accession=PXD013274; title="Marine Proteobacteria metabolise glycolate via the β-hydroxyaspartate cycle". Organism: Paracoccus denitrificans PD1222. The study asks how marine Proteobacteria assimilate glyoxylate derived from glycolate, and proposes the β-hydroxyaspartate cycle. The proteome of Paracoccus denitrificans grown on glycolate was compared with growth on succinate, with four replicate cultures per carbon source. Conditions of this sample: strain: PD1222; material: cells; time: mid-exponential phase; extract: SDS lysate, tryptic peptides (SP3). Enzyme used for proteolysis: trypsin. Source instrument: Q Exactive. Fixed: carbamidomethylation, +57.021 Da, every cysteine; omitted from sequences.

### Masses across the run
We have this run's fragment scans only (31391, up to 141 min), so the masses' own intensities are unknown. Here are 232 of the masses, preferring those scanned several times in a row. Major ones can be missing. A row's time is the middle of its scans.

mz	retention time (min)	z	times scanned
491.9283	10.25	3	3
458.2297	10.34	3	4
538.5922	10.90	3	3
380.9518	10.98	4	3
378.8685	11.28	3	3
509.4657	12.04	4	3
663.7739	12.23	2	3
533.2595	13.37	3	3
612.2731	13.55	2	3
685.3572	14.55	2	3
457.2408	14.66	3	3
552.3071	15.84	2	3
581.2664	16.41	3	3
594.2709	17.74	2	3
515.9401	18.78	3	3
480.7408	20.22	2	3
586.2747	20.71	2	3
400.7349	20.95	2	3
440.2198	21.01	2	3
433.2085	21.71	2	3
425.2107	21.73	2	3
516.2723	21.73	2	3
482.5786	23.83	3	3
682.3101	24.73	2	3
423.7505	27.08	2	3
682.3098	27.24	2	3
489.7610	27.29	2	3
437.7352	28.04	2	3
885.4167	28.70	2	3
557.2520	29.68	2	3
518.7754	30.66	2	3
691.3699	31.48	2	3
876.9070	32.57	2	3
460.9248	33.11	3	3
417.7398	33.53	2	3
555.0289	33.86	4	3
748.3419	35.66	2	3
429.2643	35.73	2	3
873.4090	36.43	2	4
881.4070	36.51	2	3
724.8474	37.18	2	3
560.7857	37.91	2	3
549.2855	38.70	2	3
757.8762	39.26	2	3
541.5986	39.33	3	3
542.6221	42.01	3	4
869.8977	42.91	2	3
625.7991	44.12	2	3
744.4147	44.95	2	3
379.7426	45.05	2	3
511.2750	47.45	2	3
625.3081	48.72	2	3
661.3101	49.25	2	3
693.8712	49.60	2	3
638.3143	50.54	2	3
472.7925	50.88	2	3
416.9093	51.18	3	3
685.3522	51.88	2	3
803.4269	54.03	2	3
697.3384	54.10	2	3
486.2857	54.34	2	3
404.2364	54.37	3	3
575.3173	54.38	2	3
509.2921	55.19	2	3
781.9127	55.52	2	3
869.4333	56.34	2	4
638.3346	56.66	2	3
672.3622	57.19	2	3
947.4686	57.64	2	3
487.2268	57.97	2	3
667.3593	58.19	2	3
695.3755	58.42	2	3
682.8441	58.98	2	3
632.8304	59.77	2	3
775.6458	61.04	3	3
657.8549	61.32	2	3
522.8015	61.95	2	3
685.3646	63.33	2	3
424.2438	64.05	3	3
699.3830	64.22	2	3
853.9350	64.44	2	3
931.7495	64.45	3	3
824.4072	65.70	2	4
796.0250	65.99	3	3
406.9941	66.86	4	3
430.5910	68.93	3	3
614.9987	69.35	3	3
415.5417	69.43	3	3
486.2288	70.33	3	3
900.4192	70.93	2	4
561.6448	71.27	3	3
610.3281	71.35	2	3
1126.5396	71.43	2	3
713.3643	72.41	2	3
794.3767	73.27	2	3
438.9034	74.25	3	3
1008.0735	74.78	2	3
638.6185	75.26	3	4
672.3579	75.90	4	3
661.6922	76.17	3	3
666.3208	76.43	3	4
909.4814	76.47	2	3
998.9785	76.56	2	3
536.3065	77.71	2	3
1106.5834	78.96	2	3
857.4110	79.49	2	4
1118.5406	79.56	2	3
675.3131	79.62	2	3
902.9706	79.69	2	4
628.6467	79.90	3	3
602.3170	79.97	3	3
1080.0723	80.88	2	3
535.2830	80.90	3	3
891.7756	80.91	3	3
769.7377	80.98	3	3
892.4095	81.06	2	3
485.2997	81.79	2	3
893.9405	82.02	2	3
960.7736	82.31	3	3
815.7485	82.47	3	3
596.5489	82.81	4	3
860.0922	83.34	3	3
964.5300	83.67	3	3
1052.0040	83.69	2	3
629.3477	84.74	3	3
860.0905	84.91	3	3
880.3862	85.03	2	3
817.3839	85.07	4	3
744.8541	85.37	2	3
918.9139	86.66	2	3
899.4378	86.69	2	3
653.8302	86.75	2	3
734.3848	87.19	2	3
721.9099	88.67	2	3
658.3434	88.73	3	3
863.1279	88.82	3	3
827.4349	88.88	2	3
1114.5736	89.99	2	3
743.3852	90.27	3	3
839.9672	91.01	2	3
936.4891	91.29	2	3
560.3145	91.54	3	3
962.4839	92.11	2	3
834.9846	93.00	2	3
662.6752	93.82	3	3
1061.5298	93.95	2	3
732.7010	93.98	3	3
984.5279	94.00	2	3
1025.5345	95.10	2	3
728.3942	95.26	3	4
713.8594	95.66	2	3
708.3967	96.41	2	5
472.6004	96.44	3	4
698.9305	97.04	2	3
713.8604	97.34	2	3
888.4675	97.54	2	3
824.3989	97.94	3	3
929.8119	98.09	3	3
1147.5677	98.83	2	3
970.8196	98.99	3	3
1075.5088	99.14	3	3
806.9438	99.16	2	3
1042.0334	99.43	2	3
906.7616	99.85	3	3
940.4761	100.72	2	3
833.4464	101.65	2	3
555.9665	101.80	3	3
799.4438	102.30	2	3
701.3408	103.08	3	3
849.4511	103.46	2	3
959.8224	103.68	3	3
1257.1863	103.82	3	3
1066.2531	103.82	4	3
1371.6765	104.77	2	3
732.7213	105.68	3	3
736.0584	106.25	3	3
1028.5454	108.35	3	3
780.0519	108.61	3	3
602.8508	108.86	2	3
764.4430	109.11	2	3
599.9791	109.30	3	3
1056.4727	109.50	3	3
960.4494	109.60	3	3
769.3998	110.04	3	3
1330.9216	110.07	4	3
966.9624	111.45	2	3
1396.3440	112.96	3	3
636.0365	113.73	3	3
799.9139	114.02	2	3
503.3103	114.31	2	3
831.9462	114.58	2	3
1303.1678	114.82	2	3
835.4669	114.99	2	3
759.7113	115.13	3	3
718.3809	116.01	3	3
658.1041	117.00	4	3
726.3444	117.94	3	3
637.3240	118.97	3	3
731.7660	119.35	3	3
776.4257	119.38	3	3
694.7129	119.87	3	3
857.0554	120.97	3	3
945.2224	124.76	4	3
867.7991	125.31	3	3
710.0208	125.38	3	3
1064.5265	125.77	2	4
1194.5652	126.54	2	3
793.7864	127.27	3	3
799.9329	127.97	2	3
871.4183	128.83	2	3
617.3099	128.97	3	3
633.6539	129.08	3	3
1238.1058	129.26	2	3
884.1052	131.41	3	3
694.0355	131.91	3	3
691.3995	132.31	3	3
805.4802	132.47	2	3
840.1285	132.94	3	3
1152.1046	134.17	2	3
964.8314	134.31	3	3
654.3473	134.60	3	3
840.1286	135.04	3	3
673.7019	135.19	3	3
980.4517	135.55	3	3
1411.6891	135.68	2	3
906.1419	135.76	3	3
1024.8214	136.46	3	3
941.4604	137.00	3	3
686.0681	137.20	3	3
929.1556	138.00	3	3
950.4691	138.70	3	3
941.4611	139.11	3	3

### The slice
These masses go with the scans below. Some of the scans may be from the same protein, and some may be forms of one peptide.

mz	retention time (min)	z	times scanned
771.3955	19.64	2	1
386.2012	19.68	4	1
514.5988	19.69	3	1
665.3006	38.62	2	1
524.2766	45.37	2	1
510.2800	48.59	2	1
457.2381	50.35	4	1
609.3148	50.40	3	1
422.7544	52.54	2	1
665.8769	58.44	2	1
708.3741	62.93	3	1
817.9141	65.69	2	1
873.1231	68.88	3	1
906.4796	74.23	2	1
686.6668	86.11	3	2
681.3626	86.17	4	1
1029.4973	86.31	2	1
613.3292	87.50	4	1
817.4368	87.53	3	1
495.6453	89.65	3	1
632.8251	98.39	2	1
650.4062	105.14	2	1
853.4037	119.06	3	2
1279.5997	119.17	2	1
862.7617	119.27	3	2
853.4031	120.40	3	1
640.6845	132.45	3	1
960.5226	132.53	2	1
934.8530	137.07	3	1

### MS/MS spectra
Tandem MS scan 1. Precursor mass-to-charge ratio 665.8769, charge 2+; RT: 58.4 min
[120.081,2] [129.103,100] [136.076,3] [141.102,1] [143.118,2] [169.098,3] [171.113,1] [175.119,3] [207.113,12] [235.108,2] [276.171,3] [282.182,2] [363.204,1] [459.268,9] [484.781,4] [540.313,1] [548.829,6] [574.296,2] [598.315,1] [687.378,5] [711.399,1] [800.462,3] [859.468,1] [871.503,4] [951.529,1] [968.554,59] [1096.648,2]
ID: SFKPAILDNGLR
Conf.: 0.99
Runners-up: none close
Ion assignments: 120.081: imm F, 141.102: internal PA-CO, 143.118: internal GL-CO, 169.098: internal PA, 171.113: internal GL, 175.119: y1, 207.113: a2, 235.108: b2, 276.171: internal FK, 282.182: internal PAI, 363.204: b3, 459.268: y4, 484.781: y9(2+), 540.313: y10-NH3(2+), 548.829: y10(2+), 574.296: y5, 687.378: y6, 800.462: y7, 871.503: y8, 951.529: y9-NH3, 968.554: y9, 1096.648: y10

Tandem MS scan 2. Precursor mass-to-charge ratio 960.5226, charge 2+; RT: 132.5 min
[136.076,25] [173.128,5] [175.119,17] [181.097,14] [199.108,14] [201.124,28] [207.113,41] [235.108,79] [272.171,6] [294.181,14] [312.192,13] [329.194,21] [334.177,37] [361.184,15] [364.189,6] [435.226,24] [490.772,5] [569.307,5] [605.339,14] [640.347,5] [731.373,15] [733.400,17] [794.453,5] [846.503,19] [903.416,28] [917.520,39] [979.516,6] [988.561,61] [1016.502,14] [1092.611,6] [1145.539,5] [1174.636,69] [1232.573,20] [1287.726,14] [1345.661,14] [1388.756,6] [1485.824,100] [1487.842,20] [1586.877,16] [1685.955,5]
ID: AYVTPTLWAAIQYLGPR
Conf.: 0.99
Runners-up: none close
Ion assignments: 136.076: imm Y, 173.128: internal VT-CO, 175.119: y1, 181.097: internal TP-H2O, 199.108: internal TP, 201.124: internal VT, 207.113: a2, 235.108: b2, 272.171: y2, 294.181: internal PTL-H2O, 312.192: internal PTL, 329.194: y3, 334.177: b3, 364.189: internal YVT, 435.226: b4, 569.307: internal PTLWA, 605.339: y5, 640.347: internal PTLWAA, 733.400: y6, 917.520: y8, 988.561: y9, 1174.636: y10, 1287.726: y11, 1388.756: y12, 1485.824: y13, 1586.877: y14, 1685.955: y15

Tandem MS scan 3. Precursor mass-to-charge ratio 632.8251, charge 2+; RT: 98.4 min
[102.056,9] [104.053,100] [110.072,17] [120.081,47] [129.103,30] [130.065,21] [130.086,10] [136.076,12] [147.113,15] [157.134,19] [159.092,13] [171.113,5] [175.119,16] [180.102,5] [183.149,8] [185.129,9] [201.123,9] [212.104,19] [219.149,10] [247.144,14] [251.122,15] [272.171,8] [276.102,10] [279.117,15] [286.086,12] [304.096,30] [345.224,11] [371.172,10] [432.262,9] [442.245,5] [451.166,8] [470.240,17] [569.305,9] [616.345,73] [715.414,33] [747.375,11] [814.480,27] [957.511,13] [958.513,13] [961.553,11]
ID: GDMFVVPSWVK
Conf.: 0.99
Runners-up: none close
Ion assignments: 104.053: imm M, 120.081: imm F, 129.103: y1-H2O, 130.086: y1-NH3, 147.113: y1, 159.092: imm W, 219.149: internal FV-CO, 247.144: internal FV, 251.122: internal MF-CO, 276.102: a3, 279.117: internal MF, 286.086: b3-H2O, 304.096: b3, 371.172: internal PSW, 432.262: y3, 451.166: b4, 470.240: internal VPSW, 616.345: y5, 715.414: y6, 814.480: y7, 961.553: y8

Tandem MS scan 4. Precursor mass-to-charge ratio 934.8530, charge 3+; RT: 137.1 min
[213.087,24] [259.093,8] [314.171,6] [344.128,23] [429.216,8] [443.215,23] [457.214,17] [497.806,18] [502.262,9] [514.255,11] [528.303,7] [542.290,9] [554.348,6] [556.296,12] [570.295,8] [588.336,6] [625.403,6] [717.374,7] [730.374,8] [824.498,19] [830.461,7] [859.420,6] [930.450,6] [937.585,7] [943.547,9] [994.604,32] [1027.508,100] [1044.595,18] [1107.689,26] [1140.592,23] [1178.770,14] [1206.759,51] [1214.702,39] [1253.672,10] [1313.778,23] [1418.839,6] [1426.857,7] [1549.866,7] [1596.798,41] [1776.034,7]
ID: RLELLAQIGIVPDMILPAEIDETPR
Conf.: 0.99
Runners-up: none close
Ion assignments: 213.087: internal PD, 344.128: internal PDM, 457.214: y8-NH3(2+), 497.806: b9(2+), 502.262: y4, 514.255: y9(2+), 554.348: b10(2+), 570.295: internal PDMIL, 625.403: b5, 730.374: y6, 824.498: b7, 859.420: y7, 930.450: y8, 937.585: b8, 994.604: b9, 1027.508: y9, 1107.689: b10, 1140.592: y10, 1178.770: a11, 1206.759: b11, 1253.672: y11, 1418.839: b13, 1549.866: b14, 1596.798: y14, 1776.034: b16
Probably mixed in: LAEEIVGLTLLEAQELK (2+, m/z 935.03): 314.171: b3, 443.215: b4, 556.296: b5, 588.336: y5, 717.374: y6, 830.461: y7, 943.547: y8, 1044.595: y9, 1214.702: y11, 1426.857: y13

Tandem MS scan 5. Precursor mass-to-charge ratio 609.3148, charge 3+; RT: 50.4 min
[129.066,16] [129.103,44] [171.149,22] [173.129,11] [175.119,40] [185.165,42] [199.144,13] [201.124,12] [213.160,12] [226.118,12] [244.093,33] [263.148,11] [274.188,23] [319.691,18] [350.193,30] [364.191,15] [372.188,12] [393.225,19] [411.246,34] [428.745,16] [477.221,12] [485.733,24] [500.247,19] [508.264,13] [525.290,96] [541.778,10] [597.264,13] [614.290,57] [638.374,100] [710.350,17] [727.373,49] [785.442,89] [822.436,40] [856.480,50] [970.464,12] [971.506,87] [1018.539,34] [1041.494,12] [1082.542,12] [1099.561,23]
ID: AGDKQNLQDAFLNHVR
Conf.: 0.99
Runners-up: none close
Ion assignments: 129.066: b2, 175.119: y1, 244.093: b3, 263.148: y4(2+), 274.188: y2, 319.691: y5(2+), 364.191: b7(2+), 372.188: b4, 393.225: y6(2+), 411.246: y3, 428.745: y7(2+), 477.221: b9-NH3(2+), 485.733: b9(2+), 500.247: b5, 508.264: y4-NH3, 525.290: y4, 541.778: y9-NH3(2+), 597.264: b6-NH3, 614.290: b6, 638.374: y5, 710.350: b7-NH3, 727.373: b7, 785.442: y6, 856.480: y7, 970.464: b9, 971.506: y8, 1041.494: b10, 1082.542: y9-NH3, 1099.561: y9

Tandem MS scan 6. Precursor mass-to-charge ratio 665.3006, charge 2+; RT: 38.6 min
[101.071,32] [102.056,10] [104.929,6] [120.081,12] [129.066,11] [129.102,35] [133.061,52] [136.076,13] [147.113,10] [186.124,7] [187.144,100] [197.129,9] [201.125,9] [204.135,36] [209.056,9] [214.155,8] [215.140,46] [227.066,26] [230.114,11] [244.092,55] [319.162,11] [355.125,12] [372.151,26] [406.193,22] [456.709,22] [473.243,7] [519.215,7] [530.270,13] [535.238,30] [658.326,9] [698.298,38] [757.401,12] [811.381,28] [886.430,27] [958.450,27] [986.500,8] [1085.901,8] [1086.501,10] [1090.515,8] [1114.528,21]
ID: DQQFLYESDGK
Conf.: 0.99
Runners-up: none close
Ion assignments: 101.071: imm Q, 102.056: imm E, 120.081: imm F, 129.102: y1-H2O, 136.076: imm Y, 147.113: y1, 186.124: y2-H2O, 204.135: y2, 227.066: b2-NH3, 244.092: b2, 319.162: y3, 355.125: b3-NH3, 372.151: b3, 406.193: y4, 519.215: b4, 535.238: y5, 698.298: y6, 811.381: y7, 958.450: y8, 1086.501: y9
Probably mixed in: TLEVEVQGPGSGR (2+, m/z 664.84): 215.140: b2, 473.243: y5, 530.270: y6, 658.326: y7, 886.430: y9

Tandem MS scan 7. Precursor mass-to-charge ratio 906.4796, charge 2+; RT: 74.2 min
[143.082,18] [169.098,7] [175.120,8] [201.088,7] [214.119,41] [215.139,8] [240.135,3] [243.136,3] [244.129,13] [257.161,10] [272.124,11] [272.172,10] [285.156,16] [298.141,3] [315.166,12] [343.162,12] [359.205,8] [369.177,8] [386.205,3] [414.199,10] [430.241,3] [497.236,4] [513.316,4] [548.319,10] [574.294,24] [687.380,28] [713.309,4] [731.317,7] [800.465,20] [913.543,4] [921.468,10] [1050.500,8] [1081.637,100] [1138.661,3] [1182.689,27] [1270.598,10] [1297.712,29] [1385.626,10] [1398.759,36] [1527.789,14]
ID: AAAAETDTPALILGSASPR
Conf.: 0.99
Runners-up: none close
Ion assignments: 143.082: b2, 169.098: internal PA, 175.120: y1, 201.088: internal AE, 214.119: b3, 257.161: a4, 272.124: internal AAE, 272.172: y2, 285.156: b4, 343.162: internal AAAE, 359.205: y3, 386.205: a5, 414.199: b5, 430.241: y4, 497.236: b6-H2O, 574.294: y6, 687.380: y7, 713.309: b8-H2O, 731.317: b8, 800.465: y8, 913.543: y9, 1081.637: y11, 1182.689: y12, 1297.712: y13, 1398.759: y14

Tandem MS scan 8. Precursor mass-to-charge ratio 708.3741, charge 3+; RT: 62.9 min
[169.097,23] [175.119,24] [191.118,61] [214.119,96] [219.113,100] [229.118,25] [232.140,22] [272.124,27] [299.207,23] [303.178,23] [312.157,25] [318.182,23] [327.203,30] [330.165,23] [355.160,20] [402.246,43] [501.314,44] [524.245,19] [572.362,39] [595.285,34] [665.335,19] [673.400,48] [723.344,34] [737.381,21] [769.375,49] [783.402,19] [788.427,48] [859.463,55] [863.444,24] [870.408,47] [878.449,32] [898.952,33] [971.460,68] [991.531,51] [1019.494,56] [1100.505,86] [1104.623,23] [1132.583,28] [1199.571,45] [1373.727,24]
ID: AAALAGSAHGAILCADTAVVAGR
Conf.: 0.99
Runners-up: none close
Ion assignments: 175.119: y1, 214.119: b3, 232.140: y2, 299.207: a4, 303.178: y3, 327.203: b4, 402.246: y4, 501.314: y5, 673.400: y7, 788.427: y8, 859.463: y9, 863.444: y18(2+), 878.449: b11, 898.952: y19(2+), 991.531: b12, 1019.494: y10, 1104.623: b13, 1132.583: y11, 1373.727: y14
Probably mixed in: AFVETFQAEYGR (2+, m/z 709.34): 219.113: b2, 318.182: b3, 524.245: y4, 595.285: y5, 723.344: y6, 870.408: y7, 971.460: y8, 1100.505: y9, 1199.571: y10

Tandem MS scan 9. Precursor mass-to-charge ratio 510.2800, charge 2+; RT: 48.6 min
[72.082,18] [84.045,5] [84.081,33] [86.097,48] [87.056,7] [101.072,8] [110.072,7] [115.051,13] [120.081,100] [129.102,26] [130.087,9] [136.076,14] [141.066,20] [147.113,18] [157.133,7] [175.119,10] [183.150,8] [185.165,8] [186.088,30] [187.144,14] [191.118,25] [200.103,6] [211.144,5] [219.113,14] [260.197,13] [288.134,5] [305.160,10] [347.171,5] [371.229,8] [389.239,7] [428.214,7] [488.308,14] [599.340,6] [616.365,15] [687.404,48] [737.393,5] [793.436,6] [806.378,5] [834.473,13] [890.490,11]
ID: GGAFAQVELK
Conf.: 0.99
Runners-up: none close
Ion assignments: 72.082: imm V, 84.045: imm E-H2O, 84.081: imm K-NH3, 86.097: imm L/I, 87.056: a2, 101.072: imm Q, 115.051: b2, 120.081: imm F, 129.102: y1-H2O, 130.087: y1-NH3, 147.113: y1, 186.088: b3, 191.118: internal AF-CO, 200.103: internal AQ, 219.113: internal AF, 260.197: y2, 347.171: internal FAQ, 371.229: y3-H2O, 389.239: y3, 428.214: internal AQVE, 488.308: y4, 599.340: y5-NH3, 616.365: y5, 687.404: y6, 834.473: y7

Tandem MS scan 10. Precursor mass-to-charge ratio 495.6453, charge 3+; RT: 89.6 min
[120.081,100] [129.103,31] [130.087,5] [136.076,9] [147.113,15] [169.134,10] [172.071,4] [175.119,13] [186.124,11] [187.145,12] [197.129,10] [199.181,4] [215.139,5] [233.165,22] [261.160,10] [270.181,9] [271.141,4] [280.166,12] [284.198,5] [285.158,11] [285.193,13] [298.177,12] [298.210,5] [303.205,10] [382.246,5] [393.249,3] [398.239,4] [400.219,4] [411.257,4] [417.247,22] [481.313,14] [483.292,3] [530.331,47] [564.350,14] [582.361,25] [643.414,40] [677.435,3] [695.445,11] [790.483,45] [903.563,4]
ID: GKVPVTIFLINGVK
Conf.: 0.99
Runners-up: none close
Ion assignments: 120.081: imm F, 129.103: y1-H2O, 130.087: y1-NH3, 147.113: y1, 169.134: internal VP-CO, 172.071: internal NG, 186.124: b2, 187.145: internal TI-CO, 197.129: internal VP, 215.139: internal TI, 233.165: internal IF-CO, 261.160: internal IF, 271.141: internal NGV, 280.166: internal PVT-H2O, 285.158: internal ING, 285.193: b3, 298.177: internal PVT, 303.205: y3, 382.246: b4, 398.239: internal LING, 400.219: y4-NH3, 417.247: y4, 481.313: b5, 530.331: y5, 564.350: b6-H2O, 582.361: b6, 643.414: y6, 677.435: b7-H2O, 695.445: b7, 790.483: y7, 903.563: y8

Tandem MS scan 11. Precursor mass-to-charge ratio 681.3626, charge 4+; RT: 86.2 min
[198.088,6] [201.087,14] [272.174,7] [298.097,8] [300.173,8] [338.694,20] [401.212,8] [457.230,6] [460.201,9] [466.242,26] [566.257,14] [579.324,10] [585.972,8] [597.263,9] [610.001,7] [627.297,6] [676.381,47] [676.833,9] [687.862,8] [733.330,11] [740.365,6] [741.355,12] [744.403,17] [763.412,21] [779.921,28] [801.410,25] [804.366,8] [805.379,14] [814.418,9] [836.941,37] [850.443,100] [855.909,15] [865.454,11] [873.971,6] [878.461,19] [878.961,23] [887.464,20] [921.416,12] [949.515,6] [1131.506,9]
ID: LWCHPGLRPLSGLANTVSSPIGAYR
Conf.: 0.99
Runners-up: none close
Ion assignments: 272.174: a2, 298.097: internal CH, 300.173: b2, 338.694: y6(2+), 460.201: b3, 466.242: y4, 579.324: y5, 597.263: b4, 676.381: y6, 687.862: b12(2+), 733.330: b6-H2O, 744.403: b13(2+), 763.412: y7, 779.921: b14(2+), 836.941: b15(2+), 850.443: y8, 878.461: b16-H2O(2+), 878.961: b16-NH3(2+), 887.464: b16(2+), 949.515: y9

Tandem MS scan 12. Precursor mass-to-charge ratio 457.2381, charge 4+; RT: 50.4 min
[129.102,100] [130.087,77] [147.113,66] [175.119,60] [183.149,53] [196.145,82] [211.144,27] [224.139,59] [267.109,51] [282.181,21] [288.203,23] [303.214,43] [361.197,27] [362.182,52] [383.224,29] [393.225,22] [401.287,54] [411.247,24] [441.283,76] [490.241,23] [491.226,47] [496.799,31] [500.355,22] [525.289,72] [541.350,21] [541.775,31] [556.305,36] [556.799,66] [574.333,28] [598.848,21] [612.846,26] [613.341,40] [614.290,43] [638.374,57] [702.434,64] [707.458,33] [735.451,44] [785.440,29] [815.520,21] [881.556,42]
The same neutral mass as scan 5, in a different charge state and at about the same time. The peaks in common include scan 5's b6, y1, y3, y4, y5, y6 and y6(2+).
ID: AGDKQNLQDAFLNHVR
Conf.: 0.90
Runners-up: none close
Ion assignments: 175.119: y1, 393.225: y6(2+), 411.247: y3, 525.289: y4, 541.775: y9-NH3(2+), 614.290: b6, 638.374: y5, 785.440: y6

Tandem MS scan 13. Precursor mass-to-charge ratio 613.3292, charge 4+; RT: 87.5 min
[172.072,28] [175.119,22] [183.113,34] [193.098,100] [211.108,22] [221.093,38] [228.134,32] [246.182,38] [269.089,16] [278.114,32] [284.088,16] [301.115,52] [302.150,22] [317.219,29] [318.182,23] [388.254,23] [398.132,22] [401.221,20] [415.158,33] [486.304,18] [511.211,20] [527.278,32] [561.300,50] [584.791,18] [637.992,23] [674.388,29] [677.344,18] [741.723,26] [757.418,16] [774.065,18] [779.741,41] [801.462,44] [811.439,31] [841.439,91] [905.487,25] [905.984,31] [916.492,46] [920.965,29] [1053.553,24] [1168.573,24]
ID: INGNEIKPGFVLDHDGGLWAAVK
Conf.: 0.99
Runners-up: none close
Ion assignments: 172.072: internal NG, 211.108: b2-NH3, 228.134: b2, 246.182: y2, 301.115: internal GNE, 302.150: internal PGF, 317.219: y3, 388.254: y4, 401.221: internal PGFV, 415.158: internal NGNE, 511.211: b5-NH3, 527.278: y10(2+), 561.300: y16(3+), 584.791: y11(2+), 741.723: y21(3+), 779.741: y22(3+), 801.462: y8, 841.439: y16(2+), 905.487: y17(2+), 905.984: y17(2+) iso1, 916.492: y9, 1053.553: y10, 1168.573: y11

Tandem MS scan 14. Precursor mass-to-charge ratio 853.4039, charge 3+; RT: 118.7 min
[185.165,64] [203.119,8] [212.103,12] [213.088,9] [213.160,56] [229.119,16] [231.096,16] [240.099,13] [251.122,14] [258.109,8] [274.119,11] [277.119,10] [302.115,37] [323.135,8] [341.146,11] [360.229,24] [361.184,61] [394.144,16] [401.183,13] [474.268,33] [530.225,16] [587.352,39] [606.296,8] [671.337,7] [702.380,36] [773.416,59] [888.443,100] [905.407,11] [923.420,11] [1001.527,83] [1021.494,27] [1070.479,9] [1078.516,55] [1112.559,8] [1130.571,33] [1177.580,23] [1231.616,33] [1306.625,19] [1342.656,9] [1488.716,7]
ID: LVFMDSETFEQTELDADLLGER
Conf.: 0.99
Runners-up: none close
Ion assignments: 185.165: a2, 213.088: internal ET-H2O, 213.160: b2, 229.119: internal LD, 231.096: internal ET, 240.099: internal EQ-H2O, 258.109: internal EQ, 277.119: internal FE, 360.229: b3, 361.184: y3, 394.144: internal FMD, 474.268: y4, 587.352: y5, 606.296: b5, 671.337: y12-H2O(2+), 702.380: y6, 773.416: y7, 888.443: y8, 905.407: b8-H2O, 923.420: b8, 1001.527: y9, 1070.479: b9, 1112.559: y10-H2O, 1130.571: y10, 1231.616: y11, 1342.656: y12-NH3, 1488.716: y13
Probably mixed in: DWVEVGPGDFMWLR (2+, m/z 853.90): 302.115: b2, 401.183: b3, 530.225: b4, 1021.494: y8, 1078.516: y9, 1177.580: y10, 1306.625: y11

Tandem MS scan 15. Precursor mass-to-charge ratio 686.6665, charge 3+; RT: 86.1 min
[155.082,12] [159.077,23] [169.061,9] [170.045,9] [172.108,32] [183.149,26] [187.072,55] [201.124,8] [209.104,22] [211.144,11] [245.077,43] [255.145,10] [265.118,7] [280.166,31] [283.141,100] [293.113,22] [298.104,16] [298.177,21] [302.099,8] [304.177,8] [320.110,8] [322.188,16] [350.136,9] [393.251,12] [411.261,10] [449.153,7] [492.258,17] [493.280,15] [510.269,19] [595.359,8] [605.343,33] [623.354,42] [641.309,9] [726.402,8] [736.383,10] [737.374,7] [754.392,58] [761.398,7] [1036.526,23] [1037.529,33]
ID: HAISTIMPGQPISLYEGED
Conf.: 0.90
Runners-up: none close
Ion assignments: 209.104: b2, 245.077: y2-H2O, 280.166: internal PIS-H2O, 283.141: internal PGQ, 298.177: internal PIS, 302.099: y3-H2O, 304.177: b3-H2O, 320.110: y3, 322.188: b3, 350.136: internal YEG, 411.261: internal PISL, 449.153: y4, 492.258: b5-H2O, 493.280: internal PGQPI, 510.269: b5, 595.359: a6, 605.343: b6-H2O, 623.354: b6, 726.402: a7, 736.383: b7-H2O, 754.392: b7, 1036.526: b10

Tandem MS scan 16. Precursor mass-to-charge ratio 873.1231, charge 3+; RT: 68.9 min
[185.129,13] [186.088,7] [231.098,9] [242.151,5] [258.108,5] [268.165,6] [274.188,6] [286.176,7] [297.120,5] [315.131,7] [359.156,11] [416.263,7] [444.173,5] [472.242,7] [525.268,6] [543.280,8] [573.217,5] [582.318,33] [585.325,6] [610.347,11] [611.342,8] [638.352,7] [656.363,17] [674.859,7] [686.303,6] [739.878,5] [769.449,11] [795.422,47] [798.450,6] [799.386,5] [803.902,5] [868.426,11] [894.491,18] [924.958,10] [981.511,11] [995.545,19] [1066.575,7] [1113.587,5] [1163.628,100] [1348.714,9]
ID: ALTEQLLLEEEGQPATVGQGHAAVR
Conf.: 0.99
Runners-up: none close
Ion assignments: 185.129: b2, 186.088: internal GQ, 231.098: internal TE, 242.151: internal QL, 258.108: internal EQ, 268.165: b3-H2O, 274.188: y2, 286.176: b3, 297.120: internal EGQ-H2O, 315.131: internal EGQ, 359.156: internal TEQ, 416.263: y4, 444.173: internal EEGQ, 472.242: internal LTEQ, 525.268: b5-H2O, 543.280: b5, 582.318: y12(2+), 610.347: y6, 638.352: b6-H2O, 656.363: b6, 674.859: y14(2+), 769.449: b7, 795.422: y8, 803.902: y16(2+), 868.426: y17(2+), 894.491: y9, 924.958: y18(2+), 981.511: y19(2+), 995.545: y10, 1066.575: y11, 1163.628: y12, 1348.714: y14

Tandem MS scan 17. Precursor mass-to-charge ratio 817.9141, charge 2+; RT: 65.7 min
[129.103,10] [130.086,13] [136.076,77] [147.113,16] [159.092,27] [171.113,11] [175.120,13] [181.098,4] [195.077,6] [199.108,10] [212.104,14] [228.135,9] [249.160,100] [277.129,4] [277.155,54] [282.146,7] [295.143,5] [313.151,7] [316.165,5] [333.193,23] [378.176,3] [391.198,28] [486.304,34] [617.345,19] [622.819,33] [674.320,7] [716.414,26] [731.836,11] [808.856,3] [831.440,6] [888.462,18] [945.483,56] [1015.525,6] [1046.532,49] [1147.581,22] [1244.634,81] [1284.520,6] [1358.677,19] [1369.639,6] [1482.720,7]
ID: YINPTTGGDVMPTIR
Conf.: 0.99
Runners-up: none close
Ion assignments: 136.076: imm Y, 171.113: internal PT-CO, 175.120: y1, 181.098: internal PT-H2O, 199.108: internal PT, 212.104: internal NP, 228.135: internal IN, 249.160: a2, 277.155: b2, 295.143: internal NPT-H2O, 313.151: internal NPT, 391.198: b3, 486.304: y4, 617.345: y5, 622.819: y12(2+), 716.414: y6, 831.440: y7, 888.462: y8, 945.483: y9, 1046.532: y10, 1147.581: y11, 1244.634: y12, 1358.677: y13

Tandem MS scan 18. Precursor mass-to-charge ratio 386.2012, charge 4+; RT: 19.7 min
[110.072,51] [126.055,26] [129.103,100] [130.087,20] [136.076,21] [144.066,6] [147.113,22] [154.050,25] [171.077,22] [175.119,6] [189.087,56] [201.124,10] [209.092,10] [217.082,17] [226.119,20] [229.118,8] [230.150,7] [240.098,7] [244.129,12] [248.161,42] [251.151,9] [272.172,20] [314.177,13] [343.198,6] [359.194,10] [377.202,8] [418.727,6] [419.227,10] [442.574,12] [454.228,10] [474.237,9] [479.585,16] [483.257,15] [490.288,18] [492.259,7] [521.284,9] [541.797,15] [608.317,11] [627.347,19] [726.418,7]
ID: SEDKVEQVHLETK
Conf.: 0.99
Runners-up: none close
Ion assignments: 110.072: imm H, 129.103: y1-H2O, 130.087: y1-NH3, 147.113: y1, 189.087: a2, 201.124: internal VE-CO, 217.082: b2, 229.118: internal VE, 230.150: y2-H2O, 244.129: internal DK, 248.161: y2, 251.151: internal HL, 314.177: y5(2+), 343.198: internal DKV, 359.194: y3-H2O, 377.202: y3, 419.227: y7-NH3(2+), 442.574: y11(3+), 483.257: y8-H2O(2+), 490.288: y4, 492.259: y8(2+), 541.797: y9(2+), 627.347: y5, 726.418: y6

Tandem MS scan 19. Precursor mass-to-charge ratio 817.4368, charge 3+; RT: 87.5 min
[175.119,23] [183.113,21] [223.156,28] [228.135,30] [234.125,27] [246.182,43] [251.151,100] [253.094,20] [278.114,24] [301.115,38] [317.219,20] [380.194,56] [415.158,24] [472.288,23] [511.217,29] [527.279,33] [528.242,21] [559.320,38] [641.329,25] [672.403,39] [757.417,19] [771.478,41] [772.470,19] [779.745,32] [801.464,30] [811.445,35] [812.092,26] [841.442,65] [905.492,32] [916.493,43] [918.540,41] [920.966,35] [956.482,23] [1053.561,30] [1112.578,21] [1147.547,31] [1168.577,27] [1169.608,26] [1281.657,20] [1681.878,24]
The same neutral mass as scan 13, at another charge and at about the same time. The peaks in common include that scan's y8, y9, y10, y10(2+), y11, y16(2+), y17(2+) and y22(3+).
ID: INGNEIKPGFVLDHDGGLWAAVK
Conf.: 0.99
Runners-up: none close
Ion assignments: 228.135: b2, 246.182: y2, 301.115: internal GNE, 317.219: y3, 415.158: internal NGNE, 511.217: b5-NH3, 527.279: y10(2+), 528.242: b5, 641.329: b6, 779.745: y22(3+), 801.464: y8, 841.442: y16(2+), 905.492: y17(2+), 916.493: y9, 1053.561: y10, 1168.577: y11, 1281.657: y12, 1681.878: y16

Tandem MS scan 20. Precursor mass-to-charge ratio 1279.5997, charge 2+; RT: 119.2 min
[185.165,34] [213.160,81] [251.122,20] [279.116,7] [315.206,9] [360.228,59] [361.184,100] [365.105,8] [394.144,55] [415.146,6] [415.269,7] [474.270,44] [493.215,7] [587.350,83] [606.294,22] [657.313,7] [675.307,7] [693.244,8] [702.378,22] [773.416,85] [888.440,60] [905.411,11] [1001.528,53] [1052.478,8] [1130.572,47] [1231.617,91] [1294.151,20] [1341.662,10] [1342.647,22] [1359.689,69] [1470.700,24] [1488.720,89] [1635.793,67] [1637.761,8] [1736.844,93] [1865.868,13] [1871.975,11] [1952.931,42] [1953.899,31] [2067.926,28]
The same neutral mass as scan 14, at another charge and at about the same time. Recurring here: that scan's y5, y6, y7, y8, y9, y10, y11 and y13.
ID: LVFMDSETFEQTELDADLLGER
Conf.: 0.99
Runners-up: none close
Ion assignments: 185.165: a2, 213.160: b2, 251.122: internal FM-CO, 279.116: internal FM, 360.228: b3, 361.184: y3, 394.144: internal FMD, 474.270: y4, 493.215: internal VFMD, 587.350: y5, 606.294: b5, 675.307: b6-H2O, 702.378: y6, 773.416: y7, 888.440: y8, 905.411: b8-H2O, 1001.528: y9, 1052.478: b9-H2O, 1130.572: y10, 1231.617: y11, 1341.662: y12-H2O, 1342.647: y12-NH3, 1359.689: y12, 1470.700: y13-H2O, 1488.720: y13, 1635.793: y14, 1736.844: y15, 1865.868: y16, 1952.931: y17, 2067.926: y18

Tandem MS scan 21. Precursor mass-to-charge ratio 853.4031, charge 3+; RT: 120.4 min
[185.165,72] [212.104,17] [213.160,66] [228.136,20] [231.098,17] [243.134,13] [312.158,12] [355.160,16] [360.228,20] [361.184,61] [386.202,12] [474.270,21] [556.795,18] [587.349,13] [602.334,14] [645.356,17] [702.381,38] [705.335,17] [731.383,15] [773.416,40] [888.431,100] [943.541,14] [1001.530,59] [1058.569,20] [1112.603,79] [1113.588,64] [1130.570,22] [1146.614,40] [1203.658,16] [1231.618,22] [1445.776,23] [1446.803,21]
Same precursor as scan 14, but 2 min later. Shared peaks include that scan's y4, y5, y6, y7, y8, y9, y10 and y11.
ID: LVFMDSETFEQTELDADLLGER
Conf.: 0.99
Runners-up: none close
Ion assignments: 185.165: a2, 213.160: b2, 231.098: internal ET, 243.134: internal EL, 360.228: b3, 361.184: y3, 474.270: y4, 587.349: y5, 702.381: y6, 773.416: y7, 888.431: y8, 1001.530: y9, 1130.570: y10, 1231.618: y11
Probably mixed in: VQLPHPEIFAALEPGAELLVNDGK (3+, m/z 853.13): 228.136: b2, 645.356: y6, 1112.603: y11, 1203.658: b11, 1445.776: b13

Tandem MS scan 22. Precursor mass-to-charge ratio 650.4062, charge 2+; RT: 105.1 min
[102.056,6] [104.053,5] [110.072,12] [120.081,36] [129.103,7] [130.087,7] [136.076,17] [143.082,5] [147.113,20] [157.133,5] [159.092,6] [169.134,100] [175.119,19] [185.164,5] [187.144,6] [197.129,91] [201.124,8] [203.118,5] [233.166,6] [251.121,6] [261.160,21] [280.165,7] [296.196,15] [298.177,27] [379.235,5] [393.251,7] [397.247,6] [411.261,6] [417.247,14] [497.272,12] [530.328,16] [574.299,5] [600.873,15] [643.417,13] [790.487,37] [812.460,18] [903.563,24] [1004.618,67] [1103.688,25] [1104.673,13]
Relative to scan 10, this peptide measures about 185.12 Da lighter. Shared peaks include that scan's y1, y4, y5, y6, y7 and y8. Moved by the same mass: that scan's b4 to 197.129 (b2 here), b5 to 296.196 (b3 here), b6 to 397.247 (b4 here).
ID: VPVTIFLINGVK
Conf.: 0.99
Runners-up: none close
Ion assignments: 120.081: imm F, 129.103: y1-H2O, 130.087: y1-NH3, 147.113: y1, 169.134: a2, 197.129: b2, 201.124: internal VT, 233.166: internal IF-CO, 261.160: internal IF, 280.165: internal PVT-H2O, 296.196: b3, 298.177: internal PVT, 379.235: b4-H2O, 397.247: b4, 411.261: internal PVTI, 417.247: y4, 530.328: y5, 600.873: y11(2+), 643.417: y6, 790.487: y7, 903.563: y8, 1004.618: y9, 1103.688: y10

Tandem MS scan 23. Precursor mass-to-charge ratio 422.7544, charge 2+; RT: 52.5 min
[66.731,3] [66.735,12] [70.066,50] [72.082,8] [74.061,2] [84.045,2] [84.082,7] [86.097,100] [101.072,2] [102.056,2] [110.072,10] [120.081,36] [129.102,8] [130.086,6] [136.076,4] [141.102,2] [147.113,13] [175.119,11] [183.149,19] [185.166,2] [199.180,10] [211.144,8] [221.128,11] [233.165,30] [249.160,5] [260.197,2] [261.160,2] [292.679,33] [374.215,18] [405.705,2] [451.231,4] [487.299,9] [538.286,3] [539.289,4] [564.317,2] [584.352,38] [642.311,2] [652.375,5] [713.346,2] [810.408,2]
ID: LFPLAQR
Conf.: 0.45
Runners-up: something else (prob. 0.55)
Ion assignments: 70.066: imm P, 84.045: imm Q-NH3, 86.097: imm L/I, 101.072: imm Q, 120.081: imm F, 175.119: y1, 183.149: internal PL-CO, 211.144: internal PL, 233.165: a2, 261.160: b2, 292.679: y5(2+), 374.215: y3, 487.299: y4, 584.352: y5

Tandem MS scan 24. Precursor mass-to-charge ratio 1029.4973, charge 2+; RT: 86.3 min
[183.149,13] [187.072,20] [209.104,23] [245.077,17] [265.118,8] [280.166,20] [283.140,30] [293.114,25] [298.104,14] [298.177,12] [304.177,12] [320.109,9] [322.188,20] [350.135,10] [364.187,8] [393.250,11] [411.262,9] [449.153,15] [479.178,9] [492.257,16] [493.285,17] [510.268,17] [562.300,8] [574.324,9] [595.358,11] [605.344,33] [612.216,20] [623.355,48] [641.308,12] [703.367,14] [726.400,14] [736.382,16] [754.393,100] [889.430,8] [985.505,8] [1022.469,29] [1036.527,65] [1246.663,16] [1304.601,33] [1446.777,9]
Same neutral mass as scan 15, in a different charge state and at about the same time. Recurring here: that scan's b2, b3, b5, b6, b7, b10, y3 and y4.
ID: HAISTIMPGQPISLYEGED
Conf.: 0.99
Runners-up: none close
Ion assignments: 187.072: internal EG, 209.104: b2, 245.077: y2-H2O, 265.118: internal YE-CO, 280.166: internal PIS-H2O, 283.140: internal PGQ, 293.114: internal YE, 298.177: internal PIS, 304.177: b3-H2O, 320.109: y3, 322.188: b3, 350.135: internal YEG, 364.187: internal SLY, 411.262: internal PISL, 449.153: y4, 479.178: internal YEGE, 492.257: b5-H2O, 510.268: b5, 574.324: internal PISLY, 595.358: a6, 605.344: b6-H2O, 612.216: y5, 623.355: b6, 703.367: internal PISLYE, 726.400: a7, 736.382: b7-H2O, 754.393: b7, 1022.469: y9, 1036.527: b10, 1246.663: b12, 1304.601: y12, 1446.777: b14

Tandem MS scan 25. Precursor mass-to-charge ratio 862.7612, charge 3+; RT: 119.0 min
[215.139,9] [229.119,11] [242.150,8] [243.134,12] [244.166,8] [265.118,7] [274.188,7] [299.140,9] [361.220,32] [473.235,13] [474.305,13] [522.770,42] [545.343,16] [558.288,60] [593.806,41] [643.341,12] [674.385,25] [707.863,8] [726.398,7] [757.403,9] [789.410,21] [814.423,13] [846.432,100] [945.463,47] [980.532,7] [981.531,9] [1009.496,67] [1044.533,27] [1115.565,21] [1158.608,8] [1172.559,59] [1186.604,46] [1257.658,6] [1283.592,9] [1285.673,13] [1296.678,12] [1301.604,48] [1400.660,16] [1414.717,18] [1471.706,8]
ID: RPFLQDGMVAAVEYYGDEALSVR
Conf.: 0.99
Runners-up: none close
Ion assignments: 229.119: internal VE, 242.150: internal LQ, 274.188: y2, 361.220: y3, 473.235: b8(2+), 474.305: y4, 522.770: b9(2+), 545.343: y5, 558.288: b10(2+), 593.806: b11(2+), 643.341: b12(2+), 674.385: y6, 707.863: b13(2+), 757.403: b6, 789.410: y7, 814.423: b7, 846.432: y8, 945.463: b8, 1009.496: y9, 1044.533: b9, 1115.565: b10, 1158.608: a11, 1172.559: y10, 1186.604: b11, 1283.592: y11-H2O, 1285.673: b12, 1301.604: y11, 1400.660: y12, 1414.717: b13, 1471.706: y13

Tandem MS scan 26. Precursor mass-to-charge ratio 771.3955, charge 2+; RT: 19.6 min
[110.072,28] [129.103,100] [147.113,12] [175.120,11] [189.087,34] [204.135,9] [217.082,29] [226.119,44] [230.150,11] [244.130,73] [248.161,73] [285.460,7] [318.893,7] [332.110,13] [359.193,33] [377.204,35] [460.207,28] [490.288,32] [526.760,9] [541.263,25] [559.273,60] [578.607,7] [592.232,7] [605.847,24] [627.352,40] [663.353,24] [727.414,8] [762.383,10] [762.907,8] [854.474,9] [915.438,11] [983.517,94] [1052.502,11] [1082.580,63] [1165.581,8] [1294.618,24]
Same neutral mass as scan 18, at another charge and at about the same time. The peaks in common include that scan's b2, y1, y2, y3, y4 and y5.
ID: SEDKVEQVHLETK
Conf.: 0.99
Runners-up: none close
Ion assignments: 110.072: imm H, 129.103: y1-H2O, 147.113: y1, 189.087: a2, 217.082: b2, 230.150: y2-H2O, 244.130: internal DK, 248.161: y2, 332.110: b3, 359.193: y3-H2O, 377.204: y3, 460.207: b4, 490.288: y4, 526.760: b9(2+), 541.263: b5-H2O, 559.273: b5, 605.847: y10(2+), 627.352: y5, 663.353: y11(2+), 762.383: prec-H2O(2+), 854.474: y7, 915.438: b8, 983.517: y8, 1052.502: b9, 1082.580: y9, 1165.581: b10, 1294.618: b11

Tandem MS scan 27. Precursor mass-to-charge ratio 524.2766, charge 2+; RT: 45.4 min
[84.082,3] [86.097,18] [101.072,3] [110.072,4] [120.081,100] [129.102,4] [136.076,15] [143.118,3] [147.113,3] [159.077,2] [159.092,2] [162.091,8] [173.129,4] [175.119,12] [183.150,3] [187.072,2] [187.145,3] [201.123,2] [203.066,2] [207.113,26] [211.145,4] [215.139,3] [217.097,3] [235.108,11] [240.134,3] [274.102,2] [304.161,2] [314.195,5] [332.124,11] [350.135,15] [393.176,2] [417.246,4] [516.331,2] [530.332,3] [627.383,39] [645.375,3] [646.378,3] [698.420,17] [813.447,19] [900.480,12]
ID: FSDAPIIER
Conf.: 0.99
Runners-up: none close
Ion assignments: 86.097: imm L/I, 120.081: imm F, 159.077: internal DA-CO, 175.119: y1, 183.150: internal PI-CO, 187.072: internal DA, 203.066: internal SD, 207.113: a2, 211.145: internal PI, 217.097: b2-H2O, 235.108: b2, 274.102: internal SDA, 304.161: y2, 314.195: y5(2+), 332.124: b3-H2O, 350.135: b3, 417.246: y3, 530.332: y4, 627.383: y5, 698.420: y6, 813.447: y7, 900.480: y8

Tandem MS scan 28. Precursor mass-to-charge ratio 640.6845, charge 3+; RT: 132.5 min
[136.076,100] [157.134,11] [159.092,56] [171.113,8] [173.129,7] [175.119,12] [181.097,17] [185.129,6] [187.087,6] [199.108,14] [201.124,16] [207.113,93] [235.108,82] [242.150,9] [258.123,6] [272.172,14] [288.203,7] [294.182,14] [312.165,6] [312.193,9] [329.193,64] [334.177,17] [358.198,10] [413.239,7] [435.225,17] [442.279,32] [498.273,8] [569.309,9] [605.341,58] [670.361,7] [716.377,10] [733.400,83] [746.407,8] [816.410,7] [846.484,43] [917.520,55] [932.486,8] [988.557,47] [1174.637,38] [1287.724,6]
Same neutral mass as scan 2, at another charge and at about the same time. Recurring here: that scan's y2, y3, y5, y6, y8, y9, y10 and y11.
ID: AYVTPTLWAAIQYLGPR
Conf.: 0.99
Runners-up: none close
Ion assignments: 136.076: imm Y, 157.134: internal AI-CO, 159.092: imm W, 171.113: internal LG, 173.129: internal VT-CO, 175.119: y1, 181.097: internal TP-H2O, 185.129: internal AI, 199.108: internal TP, 201.124: internal VT, 207.113: a2, 235.108: b2, 242.150: internal IQ, 258.123: internal WA, 272.172: y2, 294.182: internal PTL-H2O, 312.165: y3-NH3, 312.193: internal PTL, 329.193: y3, 334.177: b3, 413.239: internal TPTL, 435.225: b4, 442.279: y4, 498.273: internal PTLW, 569.309: internal PTLWA, 605.341: y5, 716.377: y6-NH3, 733.400: y6, 746.407: b7, 846.484: y7, 917.520: y8, 932.486: b8, 988.557: y9, 1174.637: y10, 1287.724: y11

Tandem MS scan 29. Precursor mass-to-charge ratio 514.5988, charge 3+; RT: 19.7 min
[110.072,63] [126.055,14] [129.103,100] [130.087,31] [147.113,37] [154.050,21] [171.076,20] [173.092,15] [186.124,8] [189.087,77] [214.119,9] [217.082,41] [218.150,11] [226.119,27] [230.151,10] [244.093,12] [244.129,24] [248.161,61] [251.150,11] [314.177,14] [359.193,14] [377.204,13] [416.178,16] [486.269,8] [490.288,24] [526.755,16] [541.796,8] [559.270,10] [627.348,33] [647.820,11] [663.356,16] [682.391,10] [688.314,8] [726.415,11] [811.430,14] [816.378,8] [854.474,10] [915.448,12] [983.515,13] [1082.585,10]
Same neutral mass as scan 18, at another charge and at about the same time. Recurring here: scan 18's y1, y2, y3, y4, y5, y5(2+), y6 and y9(2+).
ID: SEDKVEQVHLETK
Conf.: 0.99
Runners-up: none close
Ion assignments: 110.072: imm H, 129.103: y1-H2O, 130.087: y1-NH3, 147.113: y1, 189.087: a2, 217.082: b2, 230.151: y2-H2O, 244.129: internal DK, 248.161: y2, 251.150: internal HL, 314.177: y5(2+), 359.193: y3-H2O, 377.204: y3, 490.288: y4, 526.755: b9(2+), 541.796: y9(2+), 559.270: b5, 627.348: y5, 647.820: b11(2+), 663.356: y11(2+), 688.314: b6, 726.415: y6, 816.378: b7, 854.474: y7, 915.448: b8, 983.515: y8, 1082.585: y9

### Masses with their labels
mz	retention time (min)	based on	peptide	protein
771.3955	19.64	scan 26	SEDKVEQVHLETK	efp
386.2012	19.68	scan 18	SEDKVEQVHLETK	efp
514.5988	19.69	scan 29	SEDKVEQVHLETK	efp
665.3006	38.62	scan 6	DQQFLYESDGK	efp
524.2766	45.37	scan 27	FSDAPIIER	Gentisate 1,2-dioxygenase (A1AYD9)
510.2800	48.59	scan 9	GGAFAQVELK	efp
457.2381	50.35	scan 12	AGDKQNLQDAFLNHVR	hfq
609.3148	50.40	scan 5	AGDKQNLQDAFLNHVR	hfq
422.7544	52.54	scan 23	LFPLAQR (only a guess)	Gentisate 1,2-dioxygenase (A1AYD9), if the peptide is right
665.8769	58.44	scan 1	SFKPAILDNGLR	efp
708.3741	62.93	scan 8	AAALAGSAHGAILCADTAVVAGR	dTTP/UTP pyrophosphatase (A1B2Z4)
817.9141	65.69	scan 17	YINPTTGGDVMPTIR	Gentisate 1,2-dioxygenase (A1AYD9)
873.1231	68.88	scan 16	ALTEQLLLEEEGQPATVGQGHAAVR	Gentisate 1,2-dioxygenase (A1AYD9)
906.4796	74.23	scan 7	AAAAETDTPALILGSASPR	dTTP/UTP pyrophosphatase (A1B2Z4)
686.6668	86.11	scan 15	HAISTIMPGQPISLYEGED	hfq
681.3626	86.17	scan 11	LWCHPGLRPLSGLANTVSSPIGAYR	Gentisate 1,2-dioxygenase (A1AYD9)
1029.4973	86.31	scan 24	HAISTIMPGQPISLYEGED	hfq
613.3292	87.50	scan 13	INGNEIKPGFVLDHDGGLWAAVK	efp
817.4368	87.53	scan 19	INGNEIKPGFVLDHDGGLWAAVK	efp
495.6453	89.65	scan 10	GKVPVTIFLINGVK	hfq
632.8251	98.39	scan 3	GDMFVVPSWVK	Gentisate 1,2-dioxygenase (A1AYD9)
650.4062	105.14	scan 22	VPVTIFLINGVK	hfq
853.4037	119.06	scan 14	LVFMDSETFEQTELDADLLGER	efp
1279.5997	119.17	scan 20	LVFMDSETFEQTELDADLLGER	efp
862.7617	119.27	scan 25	RPFLQDGMVAAVEYYGDEALSVR	efp
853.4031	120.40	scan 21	LVFMDSETFEQTELDADLLGER	efp
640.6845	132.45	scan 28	AYVTPTLWAAIQYLGPR	Gentisate 1,2-dioxygenase (A1AYD9)
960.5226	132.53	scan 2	AYVTPTLWAAIQYLGPR	Gentisate 1,2-dioxygenase (A1AYD9)
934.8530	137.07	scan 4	RLELLAQIGIVPDMILPAEIDETPR	dTTP/UTP pyrophosphatase (A1B2Z4)

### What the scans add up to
- Scans 1, 6, 9, 13, 14, 18, 19, 20, 21, 25, 26 and 29: 7 peptides of Elongation factor P (efp, A1B5N3). These scans cover residues 4-26, 35-44, 58-126 and 150-161 of its 187 residues.
- Scans 2, 3, 11, 16, 17, 27 and 28: 6 peptides of Gentisate 1,2-dioxygenase (Pden_0167, A1AYD9). These scans cover residues 93-109, 206-230, 237-276, 320-330 and 344-352 of its 365 residues. Scan 23 may belong here too.
- Scans 4, 7 and 8: 3 peptides of dTTP/UTP pyrophosphatase (Pden_1791, A1B2Z4). These scans cover residues 16-59 and 76-98 of its 213 residues.
- Scans 5, 10, 12, 15, 22 and 24: 4 peptides of RNA-binding protein Hfq (hfq, A1B9J4). These scans cover residues 2-17, 19-32 and 59-77 of its 77 residues.